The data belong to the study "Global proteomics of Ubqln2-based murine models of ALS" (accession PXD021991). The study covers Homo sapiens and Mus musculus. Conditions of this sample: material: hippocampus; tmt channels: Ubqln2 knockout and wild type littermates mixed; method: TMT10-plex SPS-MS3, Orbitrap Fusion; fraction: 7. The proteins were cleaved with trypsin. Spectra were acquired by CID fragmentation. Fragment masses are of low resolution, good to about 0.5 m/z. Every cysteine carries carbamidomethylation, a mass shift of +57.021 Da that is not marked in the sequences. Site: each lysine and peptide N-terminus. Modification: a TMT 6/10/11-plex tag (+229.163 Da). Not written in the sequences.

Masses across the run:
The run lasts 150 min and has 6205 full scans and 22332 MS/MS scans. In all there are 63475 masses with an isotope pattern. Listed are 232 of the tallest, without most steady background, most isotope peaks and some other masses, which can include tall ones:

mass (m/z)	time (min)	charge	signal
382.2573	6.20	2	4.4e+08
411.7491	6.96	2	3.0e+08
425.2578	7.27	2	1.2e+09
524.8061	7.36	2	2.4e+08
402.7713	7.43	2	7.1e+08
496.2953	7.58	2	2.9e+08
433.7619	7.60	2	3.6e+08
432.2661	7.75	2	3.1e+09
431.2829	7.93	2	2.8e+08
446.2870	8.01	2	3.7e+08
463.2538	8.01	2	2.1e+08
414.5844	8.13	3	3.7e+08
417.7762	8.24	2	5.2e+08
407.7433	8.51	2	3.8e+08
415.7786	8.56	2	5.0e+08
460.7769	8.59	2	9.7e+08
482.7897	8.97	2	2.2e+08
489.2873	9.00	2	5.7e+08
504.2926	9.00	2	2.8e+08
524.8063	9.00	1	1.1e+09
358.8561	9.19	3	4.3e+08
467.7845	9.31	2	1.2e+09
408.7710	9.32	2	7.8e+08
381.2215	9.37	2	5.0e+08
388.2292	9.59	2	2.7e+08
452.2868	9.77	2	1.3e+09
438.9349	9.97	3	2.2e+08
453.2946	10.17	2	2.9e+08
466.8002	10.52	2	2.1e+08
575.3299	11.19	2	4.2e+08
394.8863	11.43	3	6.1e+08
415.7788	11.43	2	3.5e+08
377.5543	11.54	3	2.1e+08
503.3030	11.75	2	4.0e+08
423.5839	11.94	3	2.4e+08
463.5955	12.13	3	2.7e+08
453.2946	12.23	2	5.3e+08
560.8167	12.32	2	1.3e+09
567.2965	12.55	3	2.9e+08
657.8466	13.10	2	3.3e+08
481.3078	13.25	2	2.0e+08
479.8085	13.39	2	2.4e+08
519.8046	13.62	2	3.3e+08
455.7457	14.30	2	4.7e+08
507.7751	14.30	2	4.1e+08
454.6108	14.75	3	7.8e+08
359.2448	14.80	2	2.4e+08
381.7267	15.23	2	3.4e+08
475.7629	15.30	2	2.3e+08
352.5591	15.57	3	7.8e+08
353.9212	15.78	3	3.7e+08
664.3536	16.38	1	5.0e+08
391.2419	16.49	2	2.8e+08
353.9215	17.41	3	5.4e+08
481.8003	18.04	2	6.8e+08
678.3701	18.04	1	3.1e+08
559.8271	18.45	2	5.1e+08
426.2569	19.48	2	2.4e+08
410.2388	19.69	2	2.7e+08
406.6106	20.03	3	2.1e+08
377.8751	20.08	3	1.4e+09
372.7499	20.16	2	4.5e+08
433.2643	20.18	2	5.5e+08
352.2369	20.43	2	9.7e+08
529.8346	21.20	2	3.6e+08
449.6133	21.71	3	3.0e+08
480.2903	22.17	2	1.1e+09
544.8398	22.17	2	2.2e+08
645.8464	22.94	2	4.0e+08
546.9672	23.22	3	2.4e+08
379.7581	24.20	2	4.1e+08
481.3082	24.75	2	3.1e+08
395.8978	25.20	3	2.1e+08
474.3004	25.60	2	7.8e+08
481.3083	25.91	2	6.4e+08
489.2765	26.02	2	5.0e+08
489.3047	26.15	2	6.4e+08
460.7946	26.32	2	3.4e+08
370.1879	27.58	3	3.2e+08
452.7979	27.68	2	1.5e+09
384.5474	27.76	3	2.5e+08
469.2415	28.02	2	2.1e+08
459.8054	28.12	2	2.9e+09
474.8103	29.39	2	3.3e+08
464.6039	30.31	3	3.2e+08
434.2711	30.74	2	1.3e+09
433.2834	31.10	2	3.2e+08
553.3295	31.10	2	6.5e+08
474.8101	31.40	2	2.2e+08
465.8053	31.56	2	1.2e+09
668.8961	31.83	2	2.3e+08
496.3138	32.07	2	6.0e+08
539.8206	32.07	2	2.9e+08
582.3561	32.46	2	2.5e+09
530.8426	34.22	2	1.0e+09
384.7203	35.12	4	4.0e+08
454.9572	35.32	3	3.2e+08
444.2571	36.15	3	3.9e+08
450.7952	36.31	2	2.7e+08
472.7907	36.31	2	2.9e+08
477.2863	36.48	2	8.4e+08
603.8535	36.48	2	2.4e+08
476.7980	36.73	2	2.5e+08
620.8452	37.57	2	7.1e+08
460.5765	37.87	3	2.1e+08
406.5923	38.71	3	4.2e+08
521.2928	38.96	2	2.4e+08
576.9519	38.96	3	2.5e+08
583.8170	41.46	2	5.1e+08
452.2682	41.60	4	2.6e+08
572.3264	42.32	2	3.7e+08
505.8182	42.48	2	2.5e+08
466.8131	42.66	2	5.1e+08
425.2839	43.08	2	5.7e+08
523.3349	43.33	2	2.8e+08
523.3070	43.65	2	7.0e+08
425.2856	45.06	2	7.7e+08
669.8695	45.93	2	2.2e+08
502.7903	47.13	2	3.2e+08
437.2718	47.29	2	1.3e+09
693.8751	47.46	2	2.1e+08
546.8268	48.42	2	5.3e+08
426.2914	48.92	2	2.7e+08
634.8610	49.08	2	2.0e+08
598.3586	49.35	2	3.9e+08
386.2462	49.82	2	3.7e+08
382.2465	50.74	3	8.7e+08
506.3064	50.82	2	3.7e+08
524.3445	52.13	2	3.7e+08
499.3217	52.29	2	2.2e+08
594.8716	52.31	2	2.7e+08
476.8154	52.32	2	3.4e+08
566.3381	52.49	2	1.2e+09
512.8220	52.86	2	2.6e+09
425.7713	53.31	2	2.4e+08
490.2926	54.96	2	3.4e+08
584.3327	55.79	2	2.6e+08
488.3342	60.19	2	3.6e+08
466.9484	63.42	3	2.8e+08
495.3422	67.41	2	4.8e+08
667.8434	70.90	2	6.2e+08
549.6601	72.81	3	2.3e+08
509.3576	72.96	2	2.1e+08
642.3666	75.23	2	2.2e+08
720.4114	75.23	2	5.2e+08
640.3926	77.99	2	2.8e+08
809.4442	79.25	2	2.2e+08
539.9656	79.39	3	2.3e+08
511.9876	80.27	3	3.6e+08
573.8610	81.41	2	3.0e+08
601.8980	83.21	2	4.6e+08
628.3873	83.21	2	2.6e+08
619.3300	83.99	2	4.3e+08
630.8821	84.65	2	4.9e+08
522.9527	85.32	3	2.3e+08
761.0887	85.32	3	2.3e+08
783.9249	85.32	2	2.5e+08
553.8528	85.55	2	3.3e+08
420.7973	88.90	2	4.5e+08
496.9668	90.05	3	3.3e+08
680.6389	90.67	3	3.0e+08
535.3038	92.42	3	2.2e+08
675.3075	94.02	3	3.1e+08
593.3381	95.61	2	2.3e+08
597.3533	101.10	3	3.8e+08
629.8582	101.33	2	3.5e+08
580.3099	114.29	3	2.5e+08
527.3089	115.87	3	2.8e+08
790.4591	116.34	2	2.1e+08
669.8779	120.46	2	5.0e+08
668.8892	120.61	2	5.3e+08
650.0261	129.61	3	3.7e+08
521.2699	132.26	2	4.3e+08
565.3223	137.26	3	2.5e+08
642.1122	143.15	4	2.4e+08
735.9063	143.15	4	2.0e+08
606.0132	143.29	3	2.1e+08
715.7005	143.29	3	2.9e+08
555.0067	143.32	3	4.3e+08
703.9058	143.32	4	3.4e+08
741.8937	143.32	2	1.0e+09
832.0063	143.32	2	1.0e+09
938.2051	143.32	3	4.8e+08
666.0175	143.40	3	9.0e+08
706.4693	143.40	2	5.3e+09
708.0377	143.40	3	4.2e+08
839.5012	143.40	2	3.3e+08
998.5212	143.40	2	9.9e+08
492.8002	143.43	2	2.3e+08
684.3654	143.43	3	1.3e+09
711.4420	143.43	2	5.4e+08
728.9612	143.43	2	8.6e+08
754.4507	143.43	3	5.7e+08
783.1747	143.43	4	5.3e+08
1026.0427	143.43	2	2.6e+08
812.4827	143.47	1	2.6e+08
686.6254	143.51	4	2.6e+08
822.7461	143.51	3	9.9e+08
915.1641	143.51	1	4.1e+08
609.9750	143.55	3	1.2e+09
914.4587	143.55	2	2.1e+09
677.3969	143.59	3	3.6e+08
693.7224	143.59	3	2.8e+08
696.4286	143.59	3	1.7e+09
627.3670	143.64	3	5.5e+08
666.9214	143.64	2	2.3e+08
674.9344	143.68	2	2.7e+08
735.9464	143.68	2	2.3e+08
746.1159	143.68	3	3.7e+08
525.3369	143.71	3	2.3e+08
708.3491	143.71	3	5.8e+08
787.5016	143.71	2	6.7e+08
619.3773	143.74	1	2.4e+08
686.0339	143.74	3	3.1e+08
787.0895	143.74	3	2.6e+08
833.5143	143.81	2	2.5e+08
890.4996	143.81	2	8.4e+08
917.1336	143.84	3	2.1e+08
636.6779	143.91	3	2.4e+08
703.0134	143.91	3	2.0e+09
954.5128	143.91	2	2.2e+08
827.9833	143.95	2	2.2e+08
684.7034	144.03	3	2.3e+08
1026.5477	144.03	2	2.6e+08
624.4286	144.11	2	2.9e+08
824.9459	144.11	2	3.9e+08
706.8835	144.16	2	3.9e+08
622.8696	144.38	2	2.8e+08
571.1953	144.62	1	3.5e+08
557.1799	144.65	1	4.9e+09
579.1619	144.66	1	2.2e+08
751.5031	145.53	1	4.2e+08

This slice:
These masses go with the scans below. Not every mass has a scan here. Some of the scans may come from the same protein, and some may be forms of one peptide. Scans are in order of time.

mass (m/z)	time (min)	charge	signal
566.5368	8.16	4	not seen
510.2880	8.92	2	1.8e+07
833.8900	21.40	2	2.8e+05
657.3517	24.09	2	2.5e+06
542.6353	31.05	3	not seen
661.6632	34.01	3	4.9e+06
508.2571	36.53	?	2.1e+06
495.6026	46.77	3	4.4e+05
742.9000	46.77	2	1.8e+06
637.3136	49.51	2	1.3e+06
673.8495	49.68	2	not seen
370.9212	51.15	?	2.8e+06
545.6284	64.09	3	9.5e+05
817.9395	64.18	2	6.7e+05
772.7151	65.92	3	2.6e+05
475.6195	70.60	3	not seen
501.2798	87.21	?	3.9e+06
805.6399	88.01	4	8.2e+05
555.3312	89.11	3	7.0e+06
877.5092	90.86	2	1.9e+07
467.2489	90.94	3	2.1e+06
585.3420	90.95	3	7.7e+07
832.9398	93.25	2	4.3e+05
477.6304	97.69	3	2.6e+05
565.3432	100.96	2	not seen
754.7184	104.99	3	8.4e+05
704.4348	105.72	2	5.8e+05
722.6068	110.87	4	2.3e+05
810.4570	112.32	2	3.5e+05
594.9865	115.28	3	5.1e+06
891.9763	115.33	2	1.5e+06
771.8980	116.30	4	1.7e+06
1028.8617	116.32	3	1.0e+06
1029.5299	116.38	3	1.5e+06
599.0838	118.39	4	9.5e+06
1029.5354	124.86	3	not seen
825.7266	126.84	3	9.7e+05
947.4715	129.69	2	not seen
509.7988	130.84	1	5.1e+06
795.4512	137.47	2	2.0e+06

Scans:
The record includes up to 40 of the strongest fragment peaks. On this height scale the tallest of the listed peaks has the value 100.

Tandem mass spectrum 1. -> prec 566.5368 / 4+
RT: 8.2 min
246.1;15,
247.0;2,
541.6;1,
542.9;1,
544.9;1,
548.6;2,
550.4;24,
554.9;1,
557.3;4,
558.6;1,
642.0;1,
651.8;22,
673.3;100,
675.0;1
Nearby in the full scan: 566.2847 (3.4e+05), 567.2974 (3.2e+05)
Interpretation: unidentified

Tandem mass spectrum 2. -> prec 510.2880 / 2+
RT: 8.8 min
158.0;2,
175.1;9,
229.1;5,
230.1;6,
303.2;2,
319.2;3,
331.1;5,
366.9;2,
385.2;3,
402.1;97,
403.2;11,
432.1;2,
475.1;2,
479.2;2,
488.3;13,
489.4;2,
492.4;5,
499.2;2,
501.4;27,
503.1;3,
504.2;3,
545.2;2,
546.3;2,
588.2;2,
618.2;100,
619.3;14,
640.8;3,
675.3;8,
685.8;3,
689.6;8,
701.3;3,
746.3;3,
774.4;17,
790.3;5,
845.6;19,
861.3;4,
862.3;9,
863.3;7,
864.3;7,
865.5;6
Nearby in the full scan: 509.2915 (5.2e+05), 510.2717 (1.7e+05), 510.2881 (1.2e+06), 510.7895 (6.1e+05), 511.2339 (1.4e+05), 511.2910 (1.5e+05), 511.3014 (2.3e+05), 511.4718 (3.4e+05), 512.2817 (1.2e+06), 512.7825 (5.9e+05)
Interpretation: TTADGVAR
Probability: 99%
Assigned peaks: [(175.1, "y1"), (402.1, "y4"), (331.1, "b1"), (432.1, "b2"), (503.1, "b3"), (618.2, "b4"), (675.3, "b5"), (774.4, "b6"), (158.0, "y1-NH3"), (229.1, "y2-NH3"), (385.2, "y4-NH3"), (499.2, "y5-H2O"), (303.2, "a1"), (501.4, "prec-H2O²⁺"), (403.2, "y4 M+1"), (619.3, "b4 M+1")]

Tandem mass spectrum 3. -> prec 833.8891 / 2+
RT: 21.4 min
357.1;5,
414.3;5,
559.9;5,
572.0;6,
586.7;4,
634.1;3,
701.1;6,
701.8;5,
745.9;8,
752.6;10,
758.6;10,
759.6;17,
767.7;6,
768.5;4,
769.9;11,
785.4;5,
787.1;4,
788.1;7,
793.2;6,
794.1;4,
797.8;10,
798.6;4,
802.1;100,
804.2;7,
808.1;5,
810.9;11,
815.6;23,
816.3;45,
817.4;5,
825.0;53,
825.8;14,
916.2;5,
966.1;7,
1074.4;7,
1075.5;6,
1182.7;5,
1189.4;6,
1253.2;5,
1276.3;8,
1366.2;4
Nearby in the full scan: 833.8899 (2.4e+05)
Interpretation: ALASETNGTDSNGSN
Probability: 99%
Assigned peaks: [(966.1, "y10"), (1253.2, "y13"), (1366.2, "y14"), (572.0, "b4"), (701.1, "b5"), (802.1, "b6"), (916.2, "b7"), (1074.4, "b9"), (1189.4, "b10"), (1276.3, "b11"), (825.0, "prec-H2O²⁺")]

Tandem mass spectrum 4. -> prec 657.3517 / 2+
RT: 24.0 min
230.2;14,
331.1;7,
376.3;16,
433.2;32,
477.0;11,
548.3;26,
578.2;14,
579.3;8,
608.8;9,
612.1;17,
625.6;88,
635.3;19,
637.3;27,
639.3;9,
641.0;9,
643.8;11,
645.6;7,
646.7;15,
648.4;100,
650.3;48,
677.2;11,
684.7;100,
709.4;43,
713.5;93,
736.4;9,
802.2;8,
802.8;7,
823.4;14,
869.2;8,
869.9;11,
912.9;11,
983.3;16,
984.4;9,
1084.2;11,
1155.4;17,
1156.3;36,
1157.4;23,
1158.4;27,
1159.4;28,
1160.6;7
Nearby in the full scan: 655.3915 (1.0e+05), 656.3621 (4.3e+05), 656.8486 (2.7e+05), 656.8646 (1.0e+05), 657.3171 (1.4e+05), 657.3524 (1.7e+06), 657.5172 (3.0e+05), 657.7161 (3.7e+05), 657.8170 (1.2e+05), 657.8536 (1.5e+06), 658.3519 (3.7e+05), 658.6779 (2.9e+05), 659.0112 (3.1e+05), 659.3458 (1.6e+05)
Interpretation: TCSVCTK
Probability: 99%
Assigned peaks: [(376.3, "y1"), (637.3, "y3"), (736.4, "y4"), (823.4, "y5"), (983.3, "y6"), (331.1, "b1"), (578.2, "b3"), (677.2, "b4"), (648.4, "prec-H2O²⁺"), (984.4, "y6 M+1")]

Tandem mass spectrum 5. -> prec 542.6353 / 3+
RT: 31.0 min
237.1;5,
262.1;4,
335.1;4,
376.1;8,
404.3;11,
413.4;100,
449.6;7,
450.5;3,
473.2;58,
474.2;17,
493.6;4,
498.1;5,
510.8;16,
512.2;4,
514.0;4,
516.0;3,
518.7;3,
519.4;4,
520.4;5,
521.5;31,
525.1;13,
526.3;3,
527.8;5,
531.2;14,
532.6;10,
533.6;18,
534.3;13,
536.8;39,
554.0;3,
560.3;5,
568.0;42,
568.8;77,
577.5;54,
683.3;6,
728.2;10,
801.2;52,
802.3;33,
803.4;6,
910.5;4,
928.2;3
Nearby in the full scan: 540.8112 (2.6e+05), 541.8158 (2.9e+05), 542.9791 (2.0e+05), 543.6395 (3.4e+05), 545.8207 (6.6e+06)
Interpretation: QAENEPPSAPK
Probability: 98%
Assigned peaks: [(376.1, "y1"), (473.2, "y2"), (237.1, "y2²⁺"), (728.2, "y5"), (413.4, "y6²⁺"), (801.2, "b5"), (449.6, "b6²⁺"), (498.1, "b7²⁺"), (577.5, "b9²⁺"), (404.3, "y6-H2O²⁺"), (532.6, "b8-H2O²⁺"), (568.0, "b9-H2O²⁺"), (536.8, "prec-H2O³⁺"), (474.2, "y2 M+1"), (802.3, "b5 M+1")]

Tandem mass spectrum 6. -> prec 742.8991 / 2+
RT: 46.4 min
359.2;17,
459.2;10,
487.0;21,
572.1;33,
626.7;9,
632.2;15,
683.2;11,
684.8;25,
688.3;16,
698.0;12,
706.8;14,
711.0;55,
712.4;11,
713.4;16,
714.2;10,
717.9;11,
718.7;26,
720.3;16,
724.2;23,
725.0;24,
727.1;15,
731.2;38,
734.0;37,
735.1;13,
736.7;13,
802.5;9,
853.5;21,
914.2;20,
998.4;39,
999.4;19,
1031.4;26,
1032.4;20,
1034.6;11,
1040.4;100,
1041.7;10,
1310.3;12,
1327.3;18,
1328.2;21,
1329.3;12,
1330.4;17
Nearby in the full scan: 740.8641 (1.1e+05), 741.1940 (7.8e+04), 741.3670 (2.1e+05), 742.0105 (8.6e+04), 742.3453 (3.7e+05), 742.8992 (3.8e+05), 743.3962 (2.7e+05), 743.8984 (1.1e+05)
Interpretation: EQPVGLPSSGER
Probability: 90%
Assigned peaks: [(632.2, "y6"), (802.5, "y8"), (998.4, "y10"), (359.2, "b1"), (853.5, "b6"), (459.2, "a2"), (712.4, "a5"), (734.0, "prec-H2O²⁺"), (999.4, "y10 M+1")]

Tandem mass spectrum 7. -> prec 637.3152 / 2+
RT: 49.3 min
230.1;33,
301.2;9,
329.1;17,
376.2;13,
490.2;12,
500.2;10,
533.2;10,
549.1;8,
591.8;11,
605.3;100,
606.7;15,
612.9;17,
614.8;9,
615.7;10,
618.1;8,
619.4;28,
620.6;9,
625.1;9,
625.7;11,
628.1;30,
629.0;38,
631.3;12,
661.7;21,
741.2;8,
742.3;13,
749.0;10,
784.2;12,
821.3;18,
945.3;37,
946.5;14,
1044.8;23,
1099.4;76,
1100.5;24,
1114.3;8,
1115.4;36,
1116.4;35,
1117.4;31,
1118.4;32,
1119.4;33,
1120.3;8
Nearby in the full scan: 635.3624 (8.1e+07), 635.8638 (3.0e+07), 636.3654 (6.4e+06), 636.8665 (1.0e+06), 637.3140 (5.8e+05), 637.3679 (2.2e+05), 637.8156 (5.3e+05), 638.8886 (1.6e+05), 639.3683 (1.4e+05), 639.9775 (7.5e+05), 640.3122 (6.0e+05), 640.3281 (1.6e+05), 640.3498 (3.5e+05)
Interpretation: VGFQCYDR
Probability: 95%
Assigned peaks: [(741.2, "y5"), (945.3, "y7"), (329.1, "b1"), (533.2, "b3"), (821.3, "b5"), (1099.4, "b7"), (301.2, "a1"), (628.1, "prec-H2O²⁺"), (629.0, "prec-NH3²⁺"), (1100.5, "b7 M+1")]

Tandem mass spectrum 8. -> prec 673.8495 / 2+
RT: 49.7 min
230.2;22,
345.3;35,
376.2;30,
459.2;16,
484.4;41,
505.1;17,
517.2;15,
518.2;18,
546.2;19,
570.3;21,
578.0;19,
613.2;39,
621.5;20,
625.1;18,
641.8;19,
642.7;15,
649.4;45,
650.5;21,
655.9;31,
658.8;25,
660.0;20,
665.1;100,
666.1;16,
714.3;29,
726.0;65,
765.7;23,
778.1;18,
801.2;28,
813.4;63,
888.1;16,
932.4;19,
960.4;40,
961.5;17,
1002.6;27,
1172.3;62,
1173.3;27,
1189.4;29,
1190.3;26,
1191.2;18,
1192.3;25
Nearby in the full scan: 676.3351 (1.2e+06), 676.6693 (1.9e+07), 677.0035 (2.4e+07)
Interpretation: DNSPAVFPDR
Probability: 99%
Assigned peaks: [(801.2, "y7"), (1002.6, "y9"), (345.3, "b1"), (459.2, "b2"), (546.2, "b3"), (714.3, "b5"), (813.4, "b6"), (960.4, "b7"), (1172.3, "b9"), (517.2, "y4-NH3"), (625.1, "b4-H2O"), (518.2, "a3"), (665.1, "prec-H2O²⁺"), (961.5, "b7 M+1"), (1173.3, "b9 M+1")]

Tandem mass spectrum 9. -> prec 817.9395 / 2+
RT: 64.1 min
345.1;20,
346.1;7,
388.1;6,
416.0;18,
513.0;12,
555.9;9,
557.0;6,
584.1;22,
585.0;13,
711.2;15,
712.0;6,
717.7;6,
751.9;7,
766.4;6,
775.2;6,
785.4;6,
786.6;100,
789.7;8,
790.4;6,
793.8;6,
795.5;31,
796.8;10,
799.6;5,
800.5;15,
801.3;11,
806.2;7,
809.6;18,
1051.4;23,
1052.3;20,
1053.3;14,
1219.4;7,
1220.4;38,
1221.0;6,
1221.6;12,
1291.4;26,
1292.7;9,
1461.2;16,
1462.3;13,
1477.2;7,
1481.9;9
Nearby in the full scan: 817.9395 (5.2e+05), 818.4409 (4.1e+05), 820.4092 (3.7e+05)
Interpretation: DAPAPGGPGPVLSDR
Probability: 90%
Assigned peaks: [(1051.4, "y11"), (1219.4, "y13"), (345.1, "b1"), (416.0, "b2"), (513.0, "b3"), (584.1, "b4"), (795.5, "b7"), (388.1, "a2")]

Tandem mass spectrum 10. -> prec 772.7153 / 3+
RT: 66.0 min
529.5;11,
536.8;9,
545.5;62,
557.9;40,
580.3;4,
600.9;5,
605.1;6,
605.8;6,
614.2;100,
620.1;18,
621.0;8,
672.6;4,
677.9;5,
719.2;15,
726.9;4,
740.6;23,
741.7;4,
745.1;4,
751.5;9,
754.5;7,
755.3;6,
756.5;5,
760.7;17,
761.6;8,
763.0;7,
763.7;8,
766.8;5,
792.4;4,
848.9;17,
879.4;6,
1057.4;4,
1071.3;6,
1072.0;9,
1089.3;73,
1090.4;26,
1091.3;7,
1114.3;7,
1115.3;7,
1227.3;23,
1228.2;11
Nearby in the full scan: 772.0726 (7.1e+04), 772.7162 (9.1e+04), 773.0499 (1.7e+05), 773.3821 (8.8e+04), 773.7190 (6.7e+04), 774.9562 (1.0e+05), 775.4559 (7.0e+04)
Interpretation: DSSTPGPGEGIPLSNGGGGSTSR
Probability: 90%
Assigned peaks: [(1089.3, "y12"), (545.5, "y12²⁺"), (848.9, "y19²⁺"), (620.1, "b4"), (1057.4, "b9"), (1114.3, "b10"), (557.9, "b10²⁺"), (1227.3, "b11"), (614.2, "b11²⁺"), (719.2, "b13²⁺"), (621.0, "b4 M+1"), (1090.4, "y12 M+1"), (1228.2, "b11 M+1")]

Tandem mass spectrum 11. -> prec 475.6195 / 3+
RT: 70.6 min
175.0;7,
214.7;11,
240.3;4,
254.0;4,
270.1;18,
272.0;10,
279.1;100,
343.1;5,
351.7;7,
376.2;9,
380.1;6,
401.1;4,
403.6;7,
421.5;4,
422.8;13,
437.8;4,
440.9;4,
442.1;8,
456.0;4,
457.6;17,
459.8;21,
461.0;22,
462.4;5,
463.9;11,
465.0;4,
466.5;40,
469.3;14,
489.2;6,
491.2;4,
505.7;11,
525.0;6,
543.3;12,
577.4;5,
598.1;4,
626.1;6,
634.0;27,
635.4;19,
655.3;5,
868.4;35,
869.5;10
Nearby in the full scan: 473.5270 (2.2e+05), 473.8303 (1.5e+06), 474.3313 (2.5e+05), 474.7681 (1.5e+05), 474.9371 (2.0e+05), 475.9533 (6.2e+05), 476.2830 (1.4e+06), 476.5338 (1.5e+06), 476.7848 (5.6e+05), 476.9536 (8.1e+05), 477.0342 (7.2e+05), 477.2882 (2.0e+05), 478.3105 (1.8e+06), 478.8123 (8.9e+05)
Interpretation: IVTPLDERPR
Probability: 99%
Assigned peaks: [(175.0, "y1"), (272.0, "y2"), (214.7, "y3²⁺"), (279.1, "y4²⁺"), (343.1, "b1"), (543.3, "b3"), (868.4, "b6"), (577.4, "b8²⁺"), (626.1, "b9²⁺"), (254.0, "y2-H2O"), (655.3, "y5-NH3"), (442.1, "b2 or y7²⁺"), (869.5, "b6 M+1")]

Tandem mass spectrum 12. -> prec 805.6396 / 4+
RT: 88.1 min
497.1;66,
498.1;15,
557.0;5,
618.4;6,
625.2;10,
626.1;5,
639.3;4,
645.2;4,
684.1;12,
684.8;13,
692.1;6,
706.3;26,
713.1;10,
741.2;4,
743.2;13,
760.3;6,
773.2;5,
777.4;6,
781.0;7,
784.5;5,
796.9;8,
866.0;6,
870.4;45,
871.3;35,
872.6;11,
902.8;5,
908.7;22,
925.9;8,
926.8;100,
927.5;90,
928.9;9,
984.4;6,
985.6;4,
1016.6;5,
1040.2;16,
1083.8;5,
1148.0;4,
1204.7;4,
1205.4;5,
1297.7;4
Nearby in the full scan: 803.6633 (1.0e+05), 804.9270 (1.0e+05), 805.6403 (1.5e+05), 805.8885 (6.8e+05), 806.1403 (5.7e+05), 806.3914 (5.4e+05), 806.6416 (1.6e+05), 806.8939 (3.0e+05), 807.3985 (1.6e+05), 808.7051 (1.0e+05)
Interpretation: AVQPHQQQMFGEELPESQDGEQPGPAR
Probability: 90%
Assigned peaks: [(497.1, "y5"), (684.1, "y13²⁺"), (639.3, "b9²⁺"), (713.1, "b10²⁺"), (926.8, "b14²⁺"), (1040.2, "b16²⁺"), (625.2, "y6 or b4"), (498.1, "y5 M+1")]

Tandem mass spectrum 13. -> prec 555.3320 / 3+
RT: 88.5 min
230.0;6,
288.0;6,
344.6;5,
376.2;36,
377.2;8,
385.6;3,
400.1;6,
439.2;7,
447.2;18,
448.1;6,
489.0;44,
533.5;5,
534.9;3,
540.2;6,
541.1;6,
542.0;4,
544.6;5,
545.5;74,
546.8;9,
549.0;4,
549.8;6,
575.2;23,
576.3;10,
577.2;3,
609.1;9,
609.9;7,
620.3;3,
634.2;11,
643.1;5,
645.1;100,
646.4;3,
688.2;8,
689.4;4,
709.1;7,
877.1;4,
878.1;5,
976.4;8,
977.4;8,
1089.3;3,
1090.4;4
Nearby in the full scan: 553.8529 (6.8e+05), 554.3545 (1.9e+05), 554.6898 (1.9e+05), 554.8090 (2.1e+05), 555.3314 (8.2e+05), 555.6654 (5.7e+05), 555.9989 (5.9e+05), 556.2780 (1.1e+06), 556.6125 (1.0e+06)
Interpretation: EQYQVVIQAK
Probability: 98%
Assigned peaks: [(376.2, "y1"), (447.2, "y2"), (575.2, "y3"), (288.0, "y3²⁺"), (688.2, "y4"), (344.6, "y4²⁺"), (439.2, "b5²⁺"), (976.4, "b6"), (489.0, "b6²⁺"), (545.5, "b7²⁺"), (609.1, "b8²⁺"), (645.1, "b9²⁺"), (377.2, "y1 M+1"), (448.1, "y2 M+1"), (576.3, "y3 M+1"), (689.4, "y4 M+1")]

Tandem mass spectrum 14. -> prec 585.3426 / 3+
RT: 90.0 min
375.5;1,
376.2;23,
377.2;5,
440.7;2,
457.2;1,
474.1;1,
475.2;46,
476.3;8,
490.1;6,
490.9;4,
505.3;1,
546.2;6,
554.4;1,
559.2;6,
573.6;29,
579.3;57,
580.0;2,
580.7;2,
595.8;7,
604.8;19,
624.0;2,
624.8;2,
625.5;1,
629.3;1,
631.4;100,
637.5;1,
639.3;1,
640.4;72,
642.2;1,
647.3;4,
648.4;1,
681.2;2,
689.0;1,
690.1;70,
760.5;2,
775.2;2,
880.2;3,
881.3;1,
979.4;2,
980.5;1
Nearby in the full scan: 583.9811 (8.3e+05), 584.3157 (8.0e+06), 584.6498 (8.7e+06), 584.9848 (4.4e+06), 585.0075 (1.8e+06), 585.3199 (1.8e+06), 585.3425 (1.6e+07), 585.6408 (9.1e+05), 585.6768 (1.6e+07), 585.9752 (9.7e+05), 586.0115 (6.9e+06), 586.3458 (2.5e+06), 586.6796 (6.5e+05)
Interpretation: TEYSVAVQTAVK
Probability: 99%
Assigned peaks: [(376.2, "y1"), (475.2, "y2"), (546.2, "y3"), (647.3, "y4"), (880.2, "b6"), (440.7, "b6²⁺"), (979.4, "b7"), (490.1, "b7²⁺"), (604.8, "b9²⁺"), (640.4, "b10²⁺"), (690.1, "b11²⁺"), (595.8, "b9-H2O²⁺"), (631.4, "b10-H2O²⁺"), (579.3, "prec-H2O³⁺"), (377.2, "y1 M+1"), (476.3, "y2 M+1"), (648.4, "y4 M+1"), (881.3, "b6 M+1"), (980.5, "b7 M+1")]

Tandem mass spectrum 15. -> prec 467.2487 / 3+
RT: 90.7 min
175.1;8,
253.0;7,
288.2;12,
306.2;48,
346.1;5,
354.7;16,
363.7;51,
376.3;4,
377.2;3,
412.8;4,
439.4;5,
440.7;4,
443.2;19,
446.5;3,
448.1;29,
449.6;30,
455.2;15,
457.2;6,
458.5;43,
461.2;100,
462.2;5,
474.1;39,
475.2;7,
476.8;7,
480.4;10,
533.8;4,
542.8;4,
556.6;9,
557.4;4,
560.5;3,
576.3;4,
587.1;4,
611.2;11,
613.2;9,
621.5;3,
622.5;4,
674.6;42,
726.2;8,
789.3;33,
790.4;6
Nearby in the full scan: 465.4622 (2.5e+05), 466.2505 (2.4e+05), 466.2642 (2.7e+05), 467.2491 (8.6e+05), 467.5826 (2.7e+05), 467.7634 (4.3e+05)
Interpretation: FAPEDHWLR
Probability: 99%
Assigned peaks: [(175.1, "y1"), (288.2, "y2"), (474.1, "y3"), (611.2, "y4"), (306.2, "y4²⁺"), (726.2, "y5"), (363.7, "y5²⁺"), (476.8, "y7²⁺"), (448.1, "b2"), (789.3, "b5"), (556.6, "b7²⁺"), (613.2, "b8²⁺"), (457.2, "y3-NH3"), (354.7, "y5-H2O²⁺"), (461.2, "prec-H2O³⁺"), (475.2, "y3 M+1"), (790.4, "b5 M+1")]

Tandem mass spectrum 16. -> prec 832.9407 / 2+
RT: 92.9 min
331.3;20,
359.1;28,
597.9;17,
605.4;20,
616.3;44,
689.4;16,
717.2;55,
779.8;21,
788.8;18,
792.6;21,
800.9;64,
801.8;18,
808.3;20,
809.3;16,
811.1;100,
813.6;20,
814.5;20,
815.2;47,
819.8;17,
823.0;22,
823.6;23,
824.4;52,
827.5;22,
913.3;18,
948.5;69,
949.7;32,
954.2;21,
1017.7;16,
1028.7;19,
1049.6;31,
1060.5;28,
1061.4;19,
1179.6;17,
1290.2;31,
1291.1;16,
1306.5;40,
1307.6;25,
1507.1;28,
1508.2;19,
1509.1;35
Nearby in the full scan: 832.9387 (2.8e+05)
Interpretation: EQETPVFTELSR
Probability: 99%
Assigned peaks: [(605.4, "y5"), (948.5, "y8"), (1049.6, "y9"), (1306.5, "y11"), (359.1, "b1"), (616.3, "b3"), (717.2, "b4"), (814.5, "b5"), (913.3, "b6"), (1060.5, "b7"), (331.3, "a1"), (689.4, "a4"), (949.7, "y8 M+1"), (1061.4, "b7 M+1"), (1307.6, "y11 M+1")]

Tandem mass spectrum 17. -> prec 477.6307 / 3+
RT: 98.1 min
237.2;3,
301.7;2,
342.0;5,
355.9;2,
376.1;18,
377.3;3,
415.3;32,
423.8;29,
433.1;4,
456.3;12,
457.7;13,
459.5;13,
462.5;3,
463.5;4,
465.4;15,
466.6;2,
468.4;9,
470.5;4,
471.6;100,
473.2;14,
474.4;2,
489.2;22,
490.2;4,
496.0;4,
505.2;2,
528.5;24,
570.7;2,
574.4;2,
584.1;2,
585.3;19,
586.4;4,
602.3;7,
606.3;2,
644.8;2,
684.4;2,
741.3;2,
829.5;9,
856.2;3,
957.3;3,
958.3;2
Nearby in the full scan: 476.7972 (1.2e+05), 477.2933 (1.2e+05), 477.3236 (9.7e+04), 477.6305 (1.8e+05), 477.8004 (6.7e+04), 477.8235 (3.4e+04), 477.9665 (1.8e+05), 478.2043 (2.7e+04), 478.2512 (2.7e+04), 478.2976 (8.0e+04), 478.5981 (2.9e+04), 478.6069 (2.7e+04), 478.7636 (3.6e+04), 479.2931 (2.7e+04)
Interpretation: IQNPM[+15.9949]ILK
Probability: 90%
Assigned peaks: [(376.1, "y1"), (489.2, "y2"), (602.3, "y3"), (423.8, "y5²⁺"), (585.3, "b3"), (415.3, "b5²⁺"), (528.5, "b7²⁺"), (829.5, "b5 or y5-NH3"), (377.3, "y1 M+1"), (490.2, "y2 M+1"), (586.4, "b3 M+1")]

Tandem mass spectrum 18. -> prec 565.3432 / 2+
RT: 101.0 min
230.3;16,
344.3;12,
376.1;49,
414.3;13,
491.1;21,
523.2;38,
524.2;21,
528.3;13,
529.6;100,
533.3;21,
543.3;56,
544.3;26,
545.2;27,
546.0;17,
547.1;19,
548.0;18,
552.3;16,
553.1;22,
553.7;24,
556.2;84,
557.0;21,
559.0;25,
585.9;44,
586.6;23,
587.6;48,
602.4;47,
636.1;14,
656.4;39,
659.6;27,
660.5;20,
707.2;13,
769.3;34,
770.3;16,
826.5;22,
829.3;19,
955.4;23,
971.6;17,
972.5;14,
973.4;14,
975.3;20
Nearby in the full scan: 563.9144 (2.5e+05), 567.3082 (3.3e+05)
Interpretation: ALELLGER
Probability: 99%
Assigned peaks: [(587.6, "y5"), (829.3, "y7"), (414.3, "b2"), (543.3, "b3"), (656.4, "b4"), (769.3, "b5"), (826.5, "b6"), (955.4, "b7"), (556.2, "prec-H2O²⁺"), (544.3, "b3 M+1"), (770.3, "b5 M+1")]

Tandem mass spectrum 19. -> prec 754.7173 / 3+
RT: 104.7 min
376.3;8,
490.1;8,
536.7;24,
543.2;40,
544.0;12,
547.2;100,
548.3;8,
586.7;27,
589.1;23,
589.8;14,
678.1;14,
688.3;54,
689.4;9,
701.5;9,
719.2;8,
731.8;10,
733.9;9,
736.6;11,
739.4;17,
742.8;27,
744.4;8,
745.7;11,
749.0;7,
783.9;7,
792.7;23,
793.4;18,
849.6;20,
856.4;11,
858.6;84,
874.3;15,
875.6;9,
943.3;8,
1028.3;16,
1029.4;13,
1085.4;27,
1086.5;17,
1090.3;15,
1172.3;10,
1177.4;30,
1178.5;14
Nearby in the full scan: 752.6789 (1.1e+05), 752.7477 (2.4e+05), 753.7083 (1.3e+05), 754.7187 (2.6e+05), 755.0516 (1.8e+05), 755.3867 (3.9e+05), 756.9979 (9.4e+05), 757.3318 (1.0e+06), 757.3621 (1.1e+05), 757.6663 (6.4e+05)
Interpretation: NASSVPASFSPNPVMPSTSR
Probability: 99%
Assigned peaks: [(547.2, "y5"), (678.1, "y6"), (874.3, "y8"), (1085.4, "y10"), (543.2, "y10²⁺"), (1172.3, "y11"), (586.7, "y11²⁺"), (739.4, "y14²⁺"), (688.3, "b5"), (856.4, "b7"), (943.3, "b8"), (1090.3, "b9"), (1177.4, "b10"), (792.7, "b14²⁺"), (858.6, "b15²⁺"), (783.9, "b14-H2O²⁺"), (589.1, "b4 or b10²⁺"), (749.0, "prec-H2O³⁺"), (548.3, "y5 M+1"), (689.4, "b5 M+1"), (1086.5, "y10 M+1"), (1178.5, "b10 M+1")]

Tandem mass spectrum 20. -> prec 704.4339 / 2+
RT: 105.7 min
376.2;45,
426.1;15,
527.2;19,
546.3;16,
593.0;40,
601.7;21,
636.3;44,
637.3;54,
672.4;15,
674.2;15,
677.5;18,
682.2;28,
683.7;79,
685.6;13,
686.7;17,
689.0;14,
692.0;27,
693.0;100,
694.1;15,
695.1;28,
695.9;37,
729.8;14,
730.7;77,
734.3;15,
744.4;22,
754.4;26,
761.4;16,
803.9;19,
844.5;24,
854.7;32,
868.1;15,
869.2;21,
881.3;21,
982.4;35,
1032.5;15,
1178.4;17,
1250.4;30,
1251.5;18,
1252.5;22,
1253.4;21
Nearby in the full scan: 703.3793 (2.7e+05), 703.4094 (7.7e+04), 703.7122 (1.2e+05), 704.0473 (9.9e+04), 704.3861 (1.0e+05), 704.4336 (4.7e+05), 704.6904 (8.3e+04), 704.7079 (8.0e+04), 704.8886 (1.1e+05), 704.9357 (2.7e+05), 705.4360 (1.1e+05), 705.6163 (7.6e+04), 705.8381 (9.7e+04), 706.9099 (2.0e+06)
Interpretation: not identified

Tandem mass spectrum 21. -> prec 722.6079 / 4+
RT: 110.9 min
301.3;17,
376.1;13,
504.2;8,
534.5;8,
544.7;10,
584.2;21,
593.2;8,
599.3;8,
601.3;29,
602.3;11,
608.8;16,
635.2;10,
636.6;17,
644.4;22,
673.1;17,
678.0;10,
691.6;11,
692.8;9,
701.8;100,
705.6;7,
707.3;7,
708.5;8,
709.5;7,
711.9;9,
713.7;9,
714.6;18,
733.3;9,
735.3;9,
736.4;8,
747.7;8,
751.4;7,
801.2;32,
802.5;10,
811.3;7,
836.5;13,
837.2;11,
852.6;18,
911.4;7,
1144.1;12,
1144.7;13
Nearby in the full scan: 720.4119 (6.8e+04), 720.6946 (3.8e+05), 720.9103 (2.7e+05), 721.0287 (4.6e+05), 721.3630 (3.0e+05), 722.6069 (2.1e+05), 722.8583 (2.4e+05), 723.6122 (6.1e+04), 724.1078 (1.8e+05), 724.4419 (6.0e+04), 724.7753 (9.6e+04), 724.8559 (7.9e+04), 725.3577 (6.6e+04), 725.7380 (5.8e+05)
Interpretation: LCPPDGESVSSELAEENNEPQK
Probability: 90%
Assigned peaks: [(376.1, "y1"), (504.2, "y2"), (601.3, "y3"), (608.8, "y8²⁺"), (644.4, "y9²⁺"), (852.6, "y13²⁺"), (1144.7, "y19²⁺"), (636.6, "b10²⁺"), (801.2, "b13²⁺"), (836.5, "b14²⁺"), (1144.1, "b19²⁺"), (602.3, "y3 M+1")]

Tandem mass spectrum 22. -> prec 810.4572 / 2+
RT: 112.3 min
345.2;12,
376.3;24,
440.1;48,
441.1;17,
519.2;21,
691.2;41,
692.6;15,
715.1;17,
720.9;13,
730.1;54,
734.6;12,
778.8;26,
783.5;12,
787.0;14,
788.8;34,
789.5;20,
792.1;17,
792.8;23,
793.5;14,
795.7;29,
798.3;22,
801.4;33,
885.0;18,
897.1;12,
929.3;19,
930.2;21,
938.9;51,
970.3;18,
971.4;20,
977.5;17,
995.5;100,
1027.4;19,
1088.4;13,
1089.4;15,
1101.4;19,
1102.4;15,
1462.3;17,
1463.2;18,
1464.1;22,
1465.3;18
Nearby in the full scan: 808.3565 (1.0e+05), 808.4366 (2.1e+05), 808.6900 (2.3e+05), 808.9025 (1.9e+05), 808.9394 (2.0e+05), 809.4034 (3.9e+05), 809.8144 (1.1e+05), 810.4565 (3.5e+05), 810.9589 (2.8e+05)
Interpretation: DSSPSLIWEK
Probability: 90%
Assigned peaks: [(376.3, "y1"), (691.2, "y3"), (1101.4, "y7"), (519.2, "b3"), (929.3, "b7"), (798.3, "b6-H2O"), (801.4, "prec-H2O²⁺"), (1102.4, "y7 M+1")]

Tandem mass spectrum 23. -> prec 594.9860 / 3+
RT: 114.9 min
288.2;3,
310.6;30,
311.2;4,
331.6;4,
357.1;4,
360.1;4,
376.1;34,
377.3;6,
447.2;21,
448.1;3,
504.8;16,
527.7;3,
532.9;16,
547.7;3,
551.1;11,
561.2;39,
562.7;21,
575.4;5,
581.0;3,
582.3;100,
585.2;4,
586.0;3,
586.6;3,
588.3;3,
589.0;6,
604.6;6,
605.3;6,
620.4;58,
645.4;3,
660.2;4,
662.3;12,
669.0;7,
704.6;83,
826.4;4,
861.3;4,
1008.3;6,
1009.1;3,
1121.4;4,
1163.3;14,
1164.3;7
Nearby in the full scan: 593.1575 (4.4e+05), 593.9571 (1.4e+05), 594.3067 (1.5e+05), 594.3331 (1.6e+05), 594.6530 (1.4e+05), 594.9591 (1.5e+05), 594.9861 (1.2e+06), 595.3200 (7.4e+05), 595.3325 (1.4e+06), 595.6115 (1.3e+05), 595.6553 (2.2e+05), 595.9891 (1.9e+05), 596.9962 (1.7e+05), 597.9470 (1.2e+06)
Interpretation: ENMEQFISQAK
Probability: 99%
Assigned peaks: [(376.1, "y1"), (447.2, "y2"), (575.4, "y3"), (288.2, "y3²⁺"), (662.3, "y4"), (331.6, "y4²⁺"), (861.3, "b5"), (1008.3, "b6"), (504.8, "b6²⁺"), (1121.4, "b7"), (561.2, "b7²⁺"), (604.6, "b8²⁺"), (704.6, "b10²⁺"), (589.0, "prec-H2O³⁺"), (448.1, "y2 M+1"), (1009.1, "b6 M+1")]

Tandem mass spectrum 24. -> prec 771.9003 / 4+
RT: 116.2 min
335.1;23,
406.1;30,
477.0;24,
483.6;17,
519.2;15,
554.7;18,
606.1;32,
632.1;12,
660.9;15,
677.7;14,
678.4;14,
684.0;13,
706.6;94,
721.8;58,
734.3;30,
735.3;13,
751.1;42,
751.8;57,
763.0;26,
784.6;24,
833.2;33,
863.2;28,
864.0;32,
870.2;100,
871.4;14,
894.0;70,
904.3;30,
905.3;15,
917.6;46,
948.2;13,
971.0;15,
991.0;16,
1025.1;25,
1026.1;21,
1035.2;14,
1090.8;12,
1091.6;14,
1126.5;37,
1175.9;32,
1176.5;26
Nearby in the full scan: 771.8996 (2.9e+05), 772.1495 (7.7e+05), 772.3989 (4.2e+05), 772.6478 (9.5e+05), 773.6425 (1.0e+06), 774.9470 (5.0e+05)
Interpretation: QVGGPVQAAAFRPGCPASSLAVQEAACR
Probability: 90%
Assigned peaks: [(335.1, "y2"), (406.1, "y3"), (477.0, "y4"), (606.1, "y5"), (734.3, "y6"), (833.2, "y7"), (904.3, "y8"), (519.2, "b9²⁺"), (706.6, "b12²⁺"), (864.0, "b15²⁺"), (991.0, "b18²⁺"), (1090.8, "b20²⁺"), (1126.5, "b21²⁺"), (1175.9, "b22²⁺"), (735.3, "y6 M+1"), (905.3, "y8 M+1")]

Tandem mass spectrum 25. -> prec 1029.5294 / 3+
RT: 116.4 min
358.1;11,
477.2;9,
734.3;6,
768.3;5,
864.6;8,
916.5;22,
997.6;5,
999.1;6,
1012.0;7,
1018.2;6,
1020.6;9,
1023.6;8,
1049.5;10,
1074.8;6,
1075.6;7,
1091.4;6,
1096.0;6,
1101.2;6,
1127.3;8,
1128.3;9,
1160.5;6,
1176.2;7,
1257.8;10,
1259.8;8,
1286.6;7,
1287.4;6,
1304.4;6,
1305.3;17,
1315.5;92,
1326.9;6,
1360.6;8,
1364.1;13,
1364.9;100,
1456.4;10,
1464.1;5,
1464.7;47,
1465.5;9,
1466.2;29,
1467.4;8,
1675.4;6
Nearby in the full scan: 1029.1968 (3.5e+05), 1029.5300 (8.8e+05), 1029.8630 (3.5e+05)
Interpretation: QVGGPVQAAAFRPGCPASSLAVQEAACR at M+2
Probability: 55%
Assigned peaks: [(477.2, "y4"), (734.3, "y6"), (1257.8, "y24²⁺"), (1286.6, "y25²⁺"), (1364.1, "y27²⁺"), (358.1, "b1"), (1176.2, "b22²⁺"), (1020.6, "b9-NH3")]

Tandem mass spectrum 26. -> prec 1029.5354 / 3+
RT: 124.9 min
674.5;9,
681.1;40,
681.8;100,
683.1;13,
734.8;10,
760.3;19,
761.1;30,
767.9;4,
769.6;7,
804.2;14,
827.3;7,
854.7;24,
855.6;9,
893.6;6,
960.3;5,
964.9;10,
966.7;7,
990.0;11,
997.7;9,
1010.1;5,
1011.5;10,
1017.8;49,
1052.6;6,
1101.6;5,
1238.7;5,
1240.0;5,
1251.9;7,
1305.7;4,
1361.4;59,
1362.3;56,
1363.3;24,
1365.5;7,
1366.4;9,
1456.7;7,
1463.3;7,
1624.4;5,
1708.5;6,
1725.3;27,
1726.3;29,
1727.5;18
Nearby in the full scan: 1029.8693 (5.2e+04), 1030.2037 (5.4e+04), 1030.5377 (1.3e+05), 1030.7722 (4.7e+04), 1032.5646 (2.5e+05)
Interpretation: GPSAQPEPDTGVTASTPPDSPQEPLLLR
Probability: 60%
Assigned peaks: [(1052.6, "y9"), (1361.4, "y12"), (681.8, "y12²⁺"), (990.0, "y19²⁺"), (1365.5, "b12"), (769.6, "b14²⁺"), (960.3, "b18²⁺"), (1017.8, "b19²⁺"), (1456.7, "b27²⁺"), (760.3, "b14-H2O²⁺"), (804.2, "b15-H2O²⁺"), (854.7, "b16-H2O²⁺"), (1362.3, "y12 M+1")]

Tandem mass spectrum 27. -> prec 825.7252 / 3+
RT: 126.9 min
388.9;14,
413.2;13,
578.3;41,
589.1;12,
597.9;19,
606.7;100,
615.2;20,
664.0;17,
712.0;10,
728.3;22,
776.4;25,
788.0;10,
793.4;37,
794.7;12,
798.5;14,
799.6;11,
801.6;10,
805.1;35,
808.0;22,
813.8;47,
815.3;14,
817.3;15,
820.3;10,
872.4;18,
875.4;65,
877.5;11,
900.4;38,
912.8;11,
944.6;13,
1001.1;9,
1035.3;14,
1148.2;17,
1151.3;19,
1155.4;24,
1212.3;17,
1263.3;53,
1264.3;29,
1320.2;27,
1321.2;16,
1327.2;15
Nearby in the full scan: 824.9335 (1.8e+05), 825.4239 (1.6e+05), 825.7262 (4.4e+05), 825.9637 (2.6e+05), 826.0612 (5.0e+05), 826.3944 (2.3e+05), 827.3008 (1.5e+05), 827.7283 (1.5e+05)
Interpretation: CICLVCLDGPGTGDLSDTHR
Probability: 99%
Assigned peaks: [(413.2, "y3"), (615.2, "y5"), (728.3, "y6"), (900.4, "y8"), (1001.1, "y9"), (1155.4, "y11"), (578.3, "y11²⁺"), (1212.3, "y12"), (606.7, "y12²⁺"), (664.0, "y13²⁺"), (776.4, "b4"), (875.4, "b5"), (1035.3, "b6"), (1263.3, "b8"), (817.3, "b13²⁺"), (1151.3, "b19²⁺"), (808.0, "b13-H2O²⁺"), (1264.3, "b8 M+1")]

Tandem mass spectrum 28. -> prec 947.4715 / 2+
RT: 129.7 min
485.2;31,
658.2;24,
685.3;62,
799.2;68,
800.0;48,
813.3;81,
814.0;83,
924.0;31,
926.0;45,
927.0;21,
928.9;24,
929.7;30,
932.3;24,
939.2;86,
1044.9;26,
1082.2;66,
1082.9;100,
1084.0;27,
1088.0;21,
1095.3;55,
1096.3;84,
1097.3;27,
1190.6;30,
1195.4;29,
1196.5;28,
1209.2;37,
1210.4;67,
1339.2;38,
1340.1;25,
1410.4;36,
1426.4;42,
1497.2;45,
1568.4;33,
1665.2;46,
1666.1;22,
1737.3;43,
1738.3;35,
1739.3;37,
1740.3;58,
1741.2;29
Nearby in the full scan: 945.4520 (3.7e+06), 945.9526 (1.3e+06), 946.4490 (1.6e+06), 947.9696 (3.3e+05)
Interpretation: PASAENPWLTEYMR
Probability: 75%
Assigned peaks: [(1095.3, "y8"), (1209.2, "y9"), (485.2, "b3"), (685.3, "b5"), (799.2, "b6"), (1082.2, "b8"), (1195.4, "b9"), (939.2, "prec-NH3²⁺")]

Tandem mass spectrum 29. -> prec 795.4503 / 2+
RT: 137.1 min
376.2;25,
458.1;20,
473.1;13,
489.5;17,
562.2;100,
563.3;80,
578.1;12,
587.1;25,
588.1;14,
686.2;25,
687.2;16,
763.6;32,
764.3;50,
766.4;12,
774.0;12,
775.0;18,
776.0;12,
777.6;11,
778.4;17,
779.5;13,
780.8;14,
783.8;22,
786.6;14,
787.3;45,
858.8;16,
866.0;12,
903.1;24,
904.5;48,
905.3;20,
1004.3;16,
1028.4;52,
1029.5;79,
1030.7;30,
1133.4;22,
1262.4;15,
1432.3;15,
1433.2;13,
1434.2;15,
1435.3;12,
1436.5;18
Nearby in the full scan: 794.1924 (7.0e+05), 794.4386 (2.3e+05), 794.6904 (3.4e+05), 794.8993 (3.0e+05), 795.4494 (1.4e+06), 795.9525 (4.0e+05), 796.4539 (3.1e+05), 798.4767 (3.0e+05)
Interpretation: VEEVLNDWK
Probability: 55%
Assigned peaks: [(376.2, "y1"), (562.2, "y2"), (904.5, "y5"), (458.1, "b2"), (587.1, "b3"), (686.2, "b4"), (1028.4, "b7"), (786.6, "prec-H2O²⁺"), (787.3, "prec-NH3²⁺"), (905.3, "y5 M+1")]

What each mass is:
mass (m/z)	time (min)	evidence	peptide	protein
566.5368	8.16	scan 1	unknown	-
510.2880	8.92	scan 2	TTADGVAR	Gria3
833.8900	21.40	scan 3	ALASETNGTDSNGSN	Ppp3ca
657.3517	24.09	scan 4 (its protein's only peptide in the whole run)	TCSVCTK	Ubr3 (rests on one peptide)
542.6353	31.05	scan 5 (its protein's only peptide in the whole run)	QAENEPPSAPK	Scg2 (rests on one peptide)
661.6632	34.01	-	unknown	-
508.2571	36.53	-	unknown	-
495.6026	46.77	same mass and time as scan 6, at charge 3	EQPVGLPSSGER	Ctdp1
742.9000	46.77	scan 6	EQPVGLPSSGER	Ctdp1
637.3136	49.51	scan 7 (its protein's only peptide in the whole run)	VGFQCYDR	Plppr3 (rests on one peptide)
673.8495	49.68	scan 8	DNSPAVFPDR	Ctdp1
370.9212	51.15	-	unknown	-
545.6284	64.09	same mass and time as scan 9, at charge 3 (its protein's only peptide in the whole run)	DAPAPGGPGPVLSDR	Dennd4b (rests on one peptide)
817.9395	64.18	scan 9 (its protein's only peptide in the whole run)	DAPAPGGPGPVLSDR	Dennd4b (rests on one peptide)
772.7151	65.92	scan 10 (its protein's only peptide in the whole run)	DSSTPGPGEGIPLSNGGGGSTSR	Adarb1 (rests on one peptide)
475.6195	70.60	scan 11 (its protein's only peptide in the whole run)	IVTPLDERPR	Sh3d19 (rests on one peptide)
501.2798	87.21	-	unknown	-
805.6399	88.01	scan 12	AVQPHQQQMFGEELPESQDGEQPGPAR	Ctdp1
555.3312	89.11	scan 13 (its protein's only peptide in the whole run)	EQYQVVIQAK	Cdh9 (or a close relative) (rests on one peptide)
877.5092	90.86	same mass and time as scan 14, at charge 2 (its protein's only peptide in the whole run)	TEYSVAVQTAVK	Phyhip (rests on one peptide)
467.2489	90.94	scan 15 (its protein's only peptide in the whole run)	FAPEDHWLR	Ube3b (rests on one peptide)
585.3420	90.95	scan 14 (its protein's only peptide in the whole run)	TEYSVAVQTAVK	Phyhip (rests on one peptide)
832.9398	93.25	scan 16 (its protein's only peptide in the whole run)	EQETPVFTELSR	Kin (rests on one peptide)
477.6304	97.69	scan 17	IQNPM[+15.9949]ILK	Nbea
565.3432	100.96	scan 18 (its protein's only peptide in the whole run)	ALELLGER	Abca7 (rests on one peptide)
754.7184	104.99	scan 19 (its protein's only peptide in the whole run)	NASSVPASFSPNPVMPSTSR	Ppp4r4 (rests on one peptide)
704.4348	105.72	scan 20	unknown	-
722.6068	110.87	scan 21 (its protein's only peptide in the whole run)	LCPPDGESVSSELAEENNEPQK	Gorab (rests on one peptide)
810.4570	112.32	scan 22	DSSPSLIWEK	Fmn2
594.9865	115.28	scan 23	ENMEQFISQAK	Fmn2
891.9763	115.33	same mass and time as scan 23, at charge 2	ENMEQFISQAK	Fmn2
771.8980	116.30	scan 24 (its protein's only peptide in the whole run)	QVGGPVQAAAFRPGCPASSLAVQEAACR	Uncharacterized protein C2orf72 homolog (Q9CYS6) (rests on one peptide)
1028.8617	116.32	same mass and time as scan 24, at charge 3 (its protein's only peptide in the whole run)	QVGGPVQAAAFRPGCPASSLAVQEAACR	Uncharacterized protein C2orf72 homolog (Q9CYS6) (rests on one peptide)
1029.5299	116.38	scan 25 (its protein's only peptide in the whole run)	QVGGPVQAAAFRPGCPASSLAVQEAACR at M+2 (uncertain)	Uncharacterized protein C2orf72 homolog (Q9CYS6), if the peptide is right (rests on one peptide)
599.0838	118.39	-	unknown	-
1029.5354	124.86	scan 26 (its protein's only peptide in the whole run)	GPSAQPEPDTGVTASTPPDSPQEPLLLR (uncertain)	Tmub1, if the peptide is right (rests on one peptide)
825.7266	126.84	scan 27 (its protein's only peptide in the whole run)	CICLVCLDGPGTGDLSDTHR	Chat (rests on one peptide)
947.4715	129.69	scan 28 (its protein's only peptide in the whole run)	PASAENPWLTEYMR (uncertain)	Ccsap, if the peptide is right (rests on one peptide)
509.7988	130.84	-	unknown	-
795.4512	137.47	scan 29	VEEVLNDWK (uncertain)	Rab3gap1, if the peptide is right

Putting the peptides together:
- Scans 6, 8 and 12: 3 peptides of RNA polymerase II subunit A C-terminal domain phosphatase (Ctdp1, Q7TSG2). These scans cover residues 728-737, 798-824 and 894-905 of its 960 residues.
- Scans 22 and 23: 2 peptides of Formin-2 (Fmn2, Q9JL04). These scans cover residues 1164-1173 and 1467-1477 of its 1578 residues.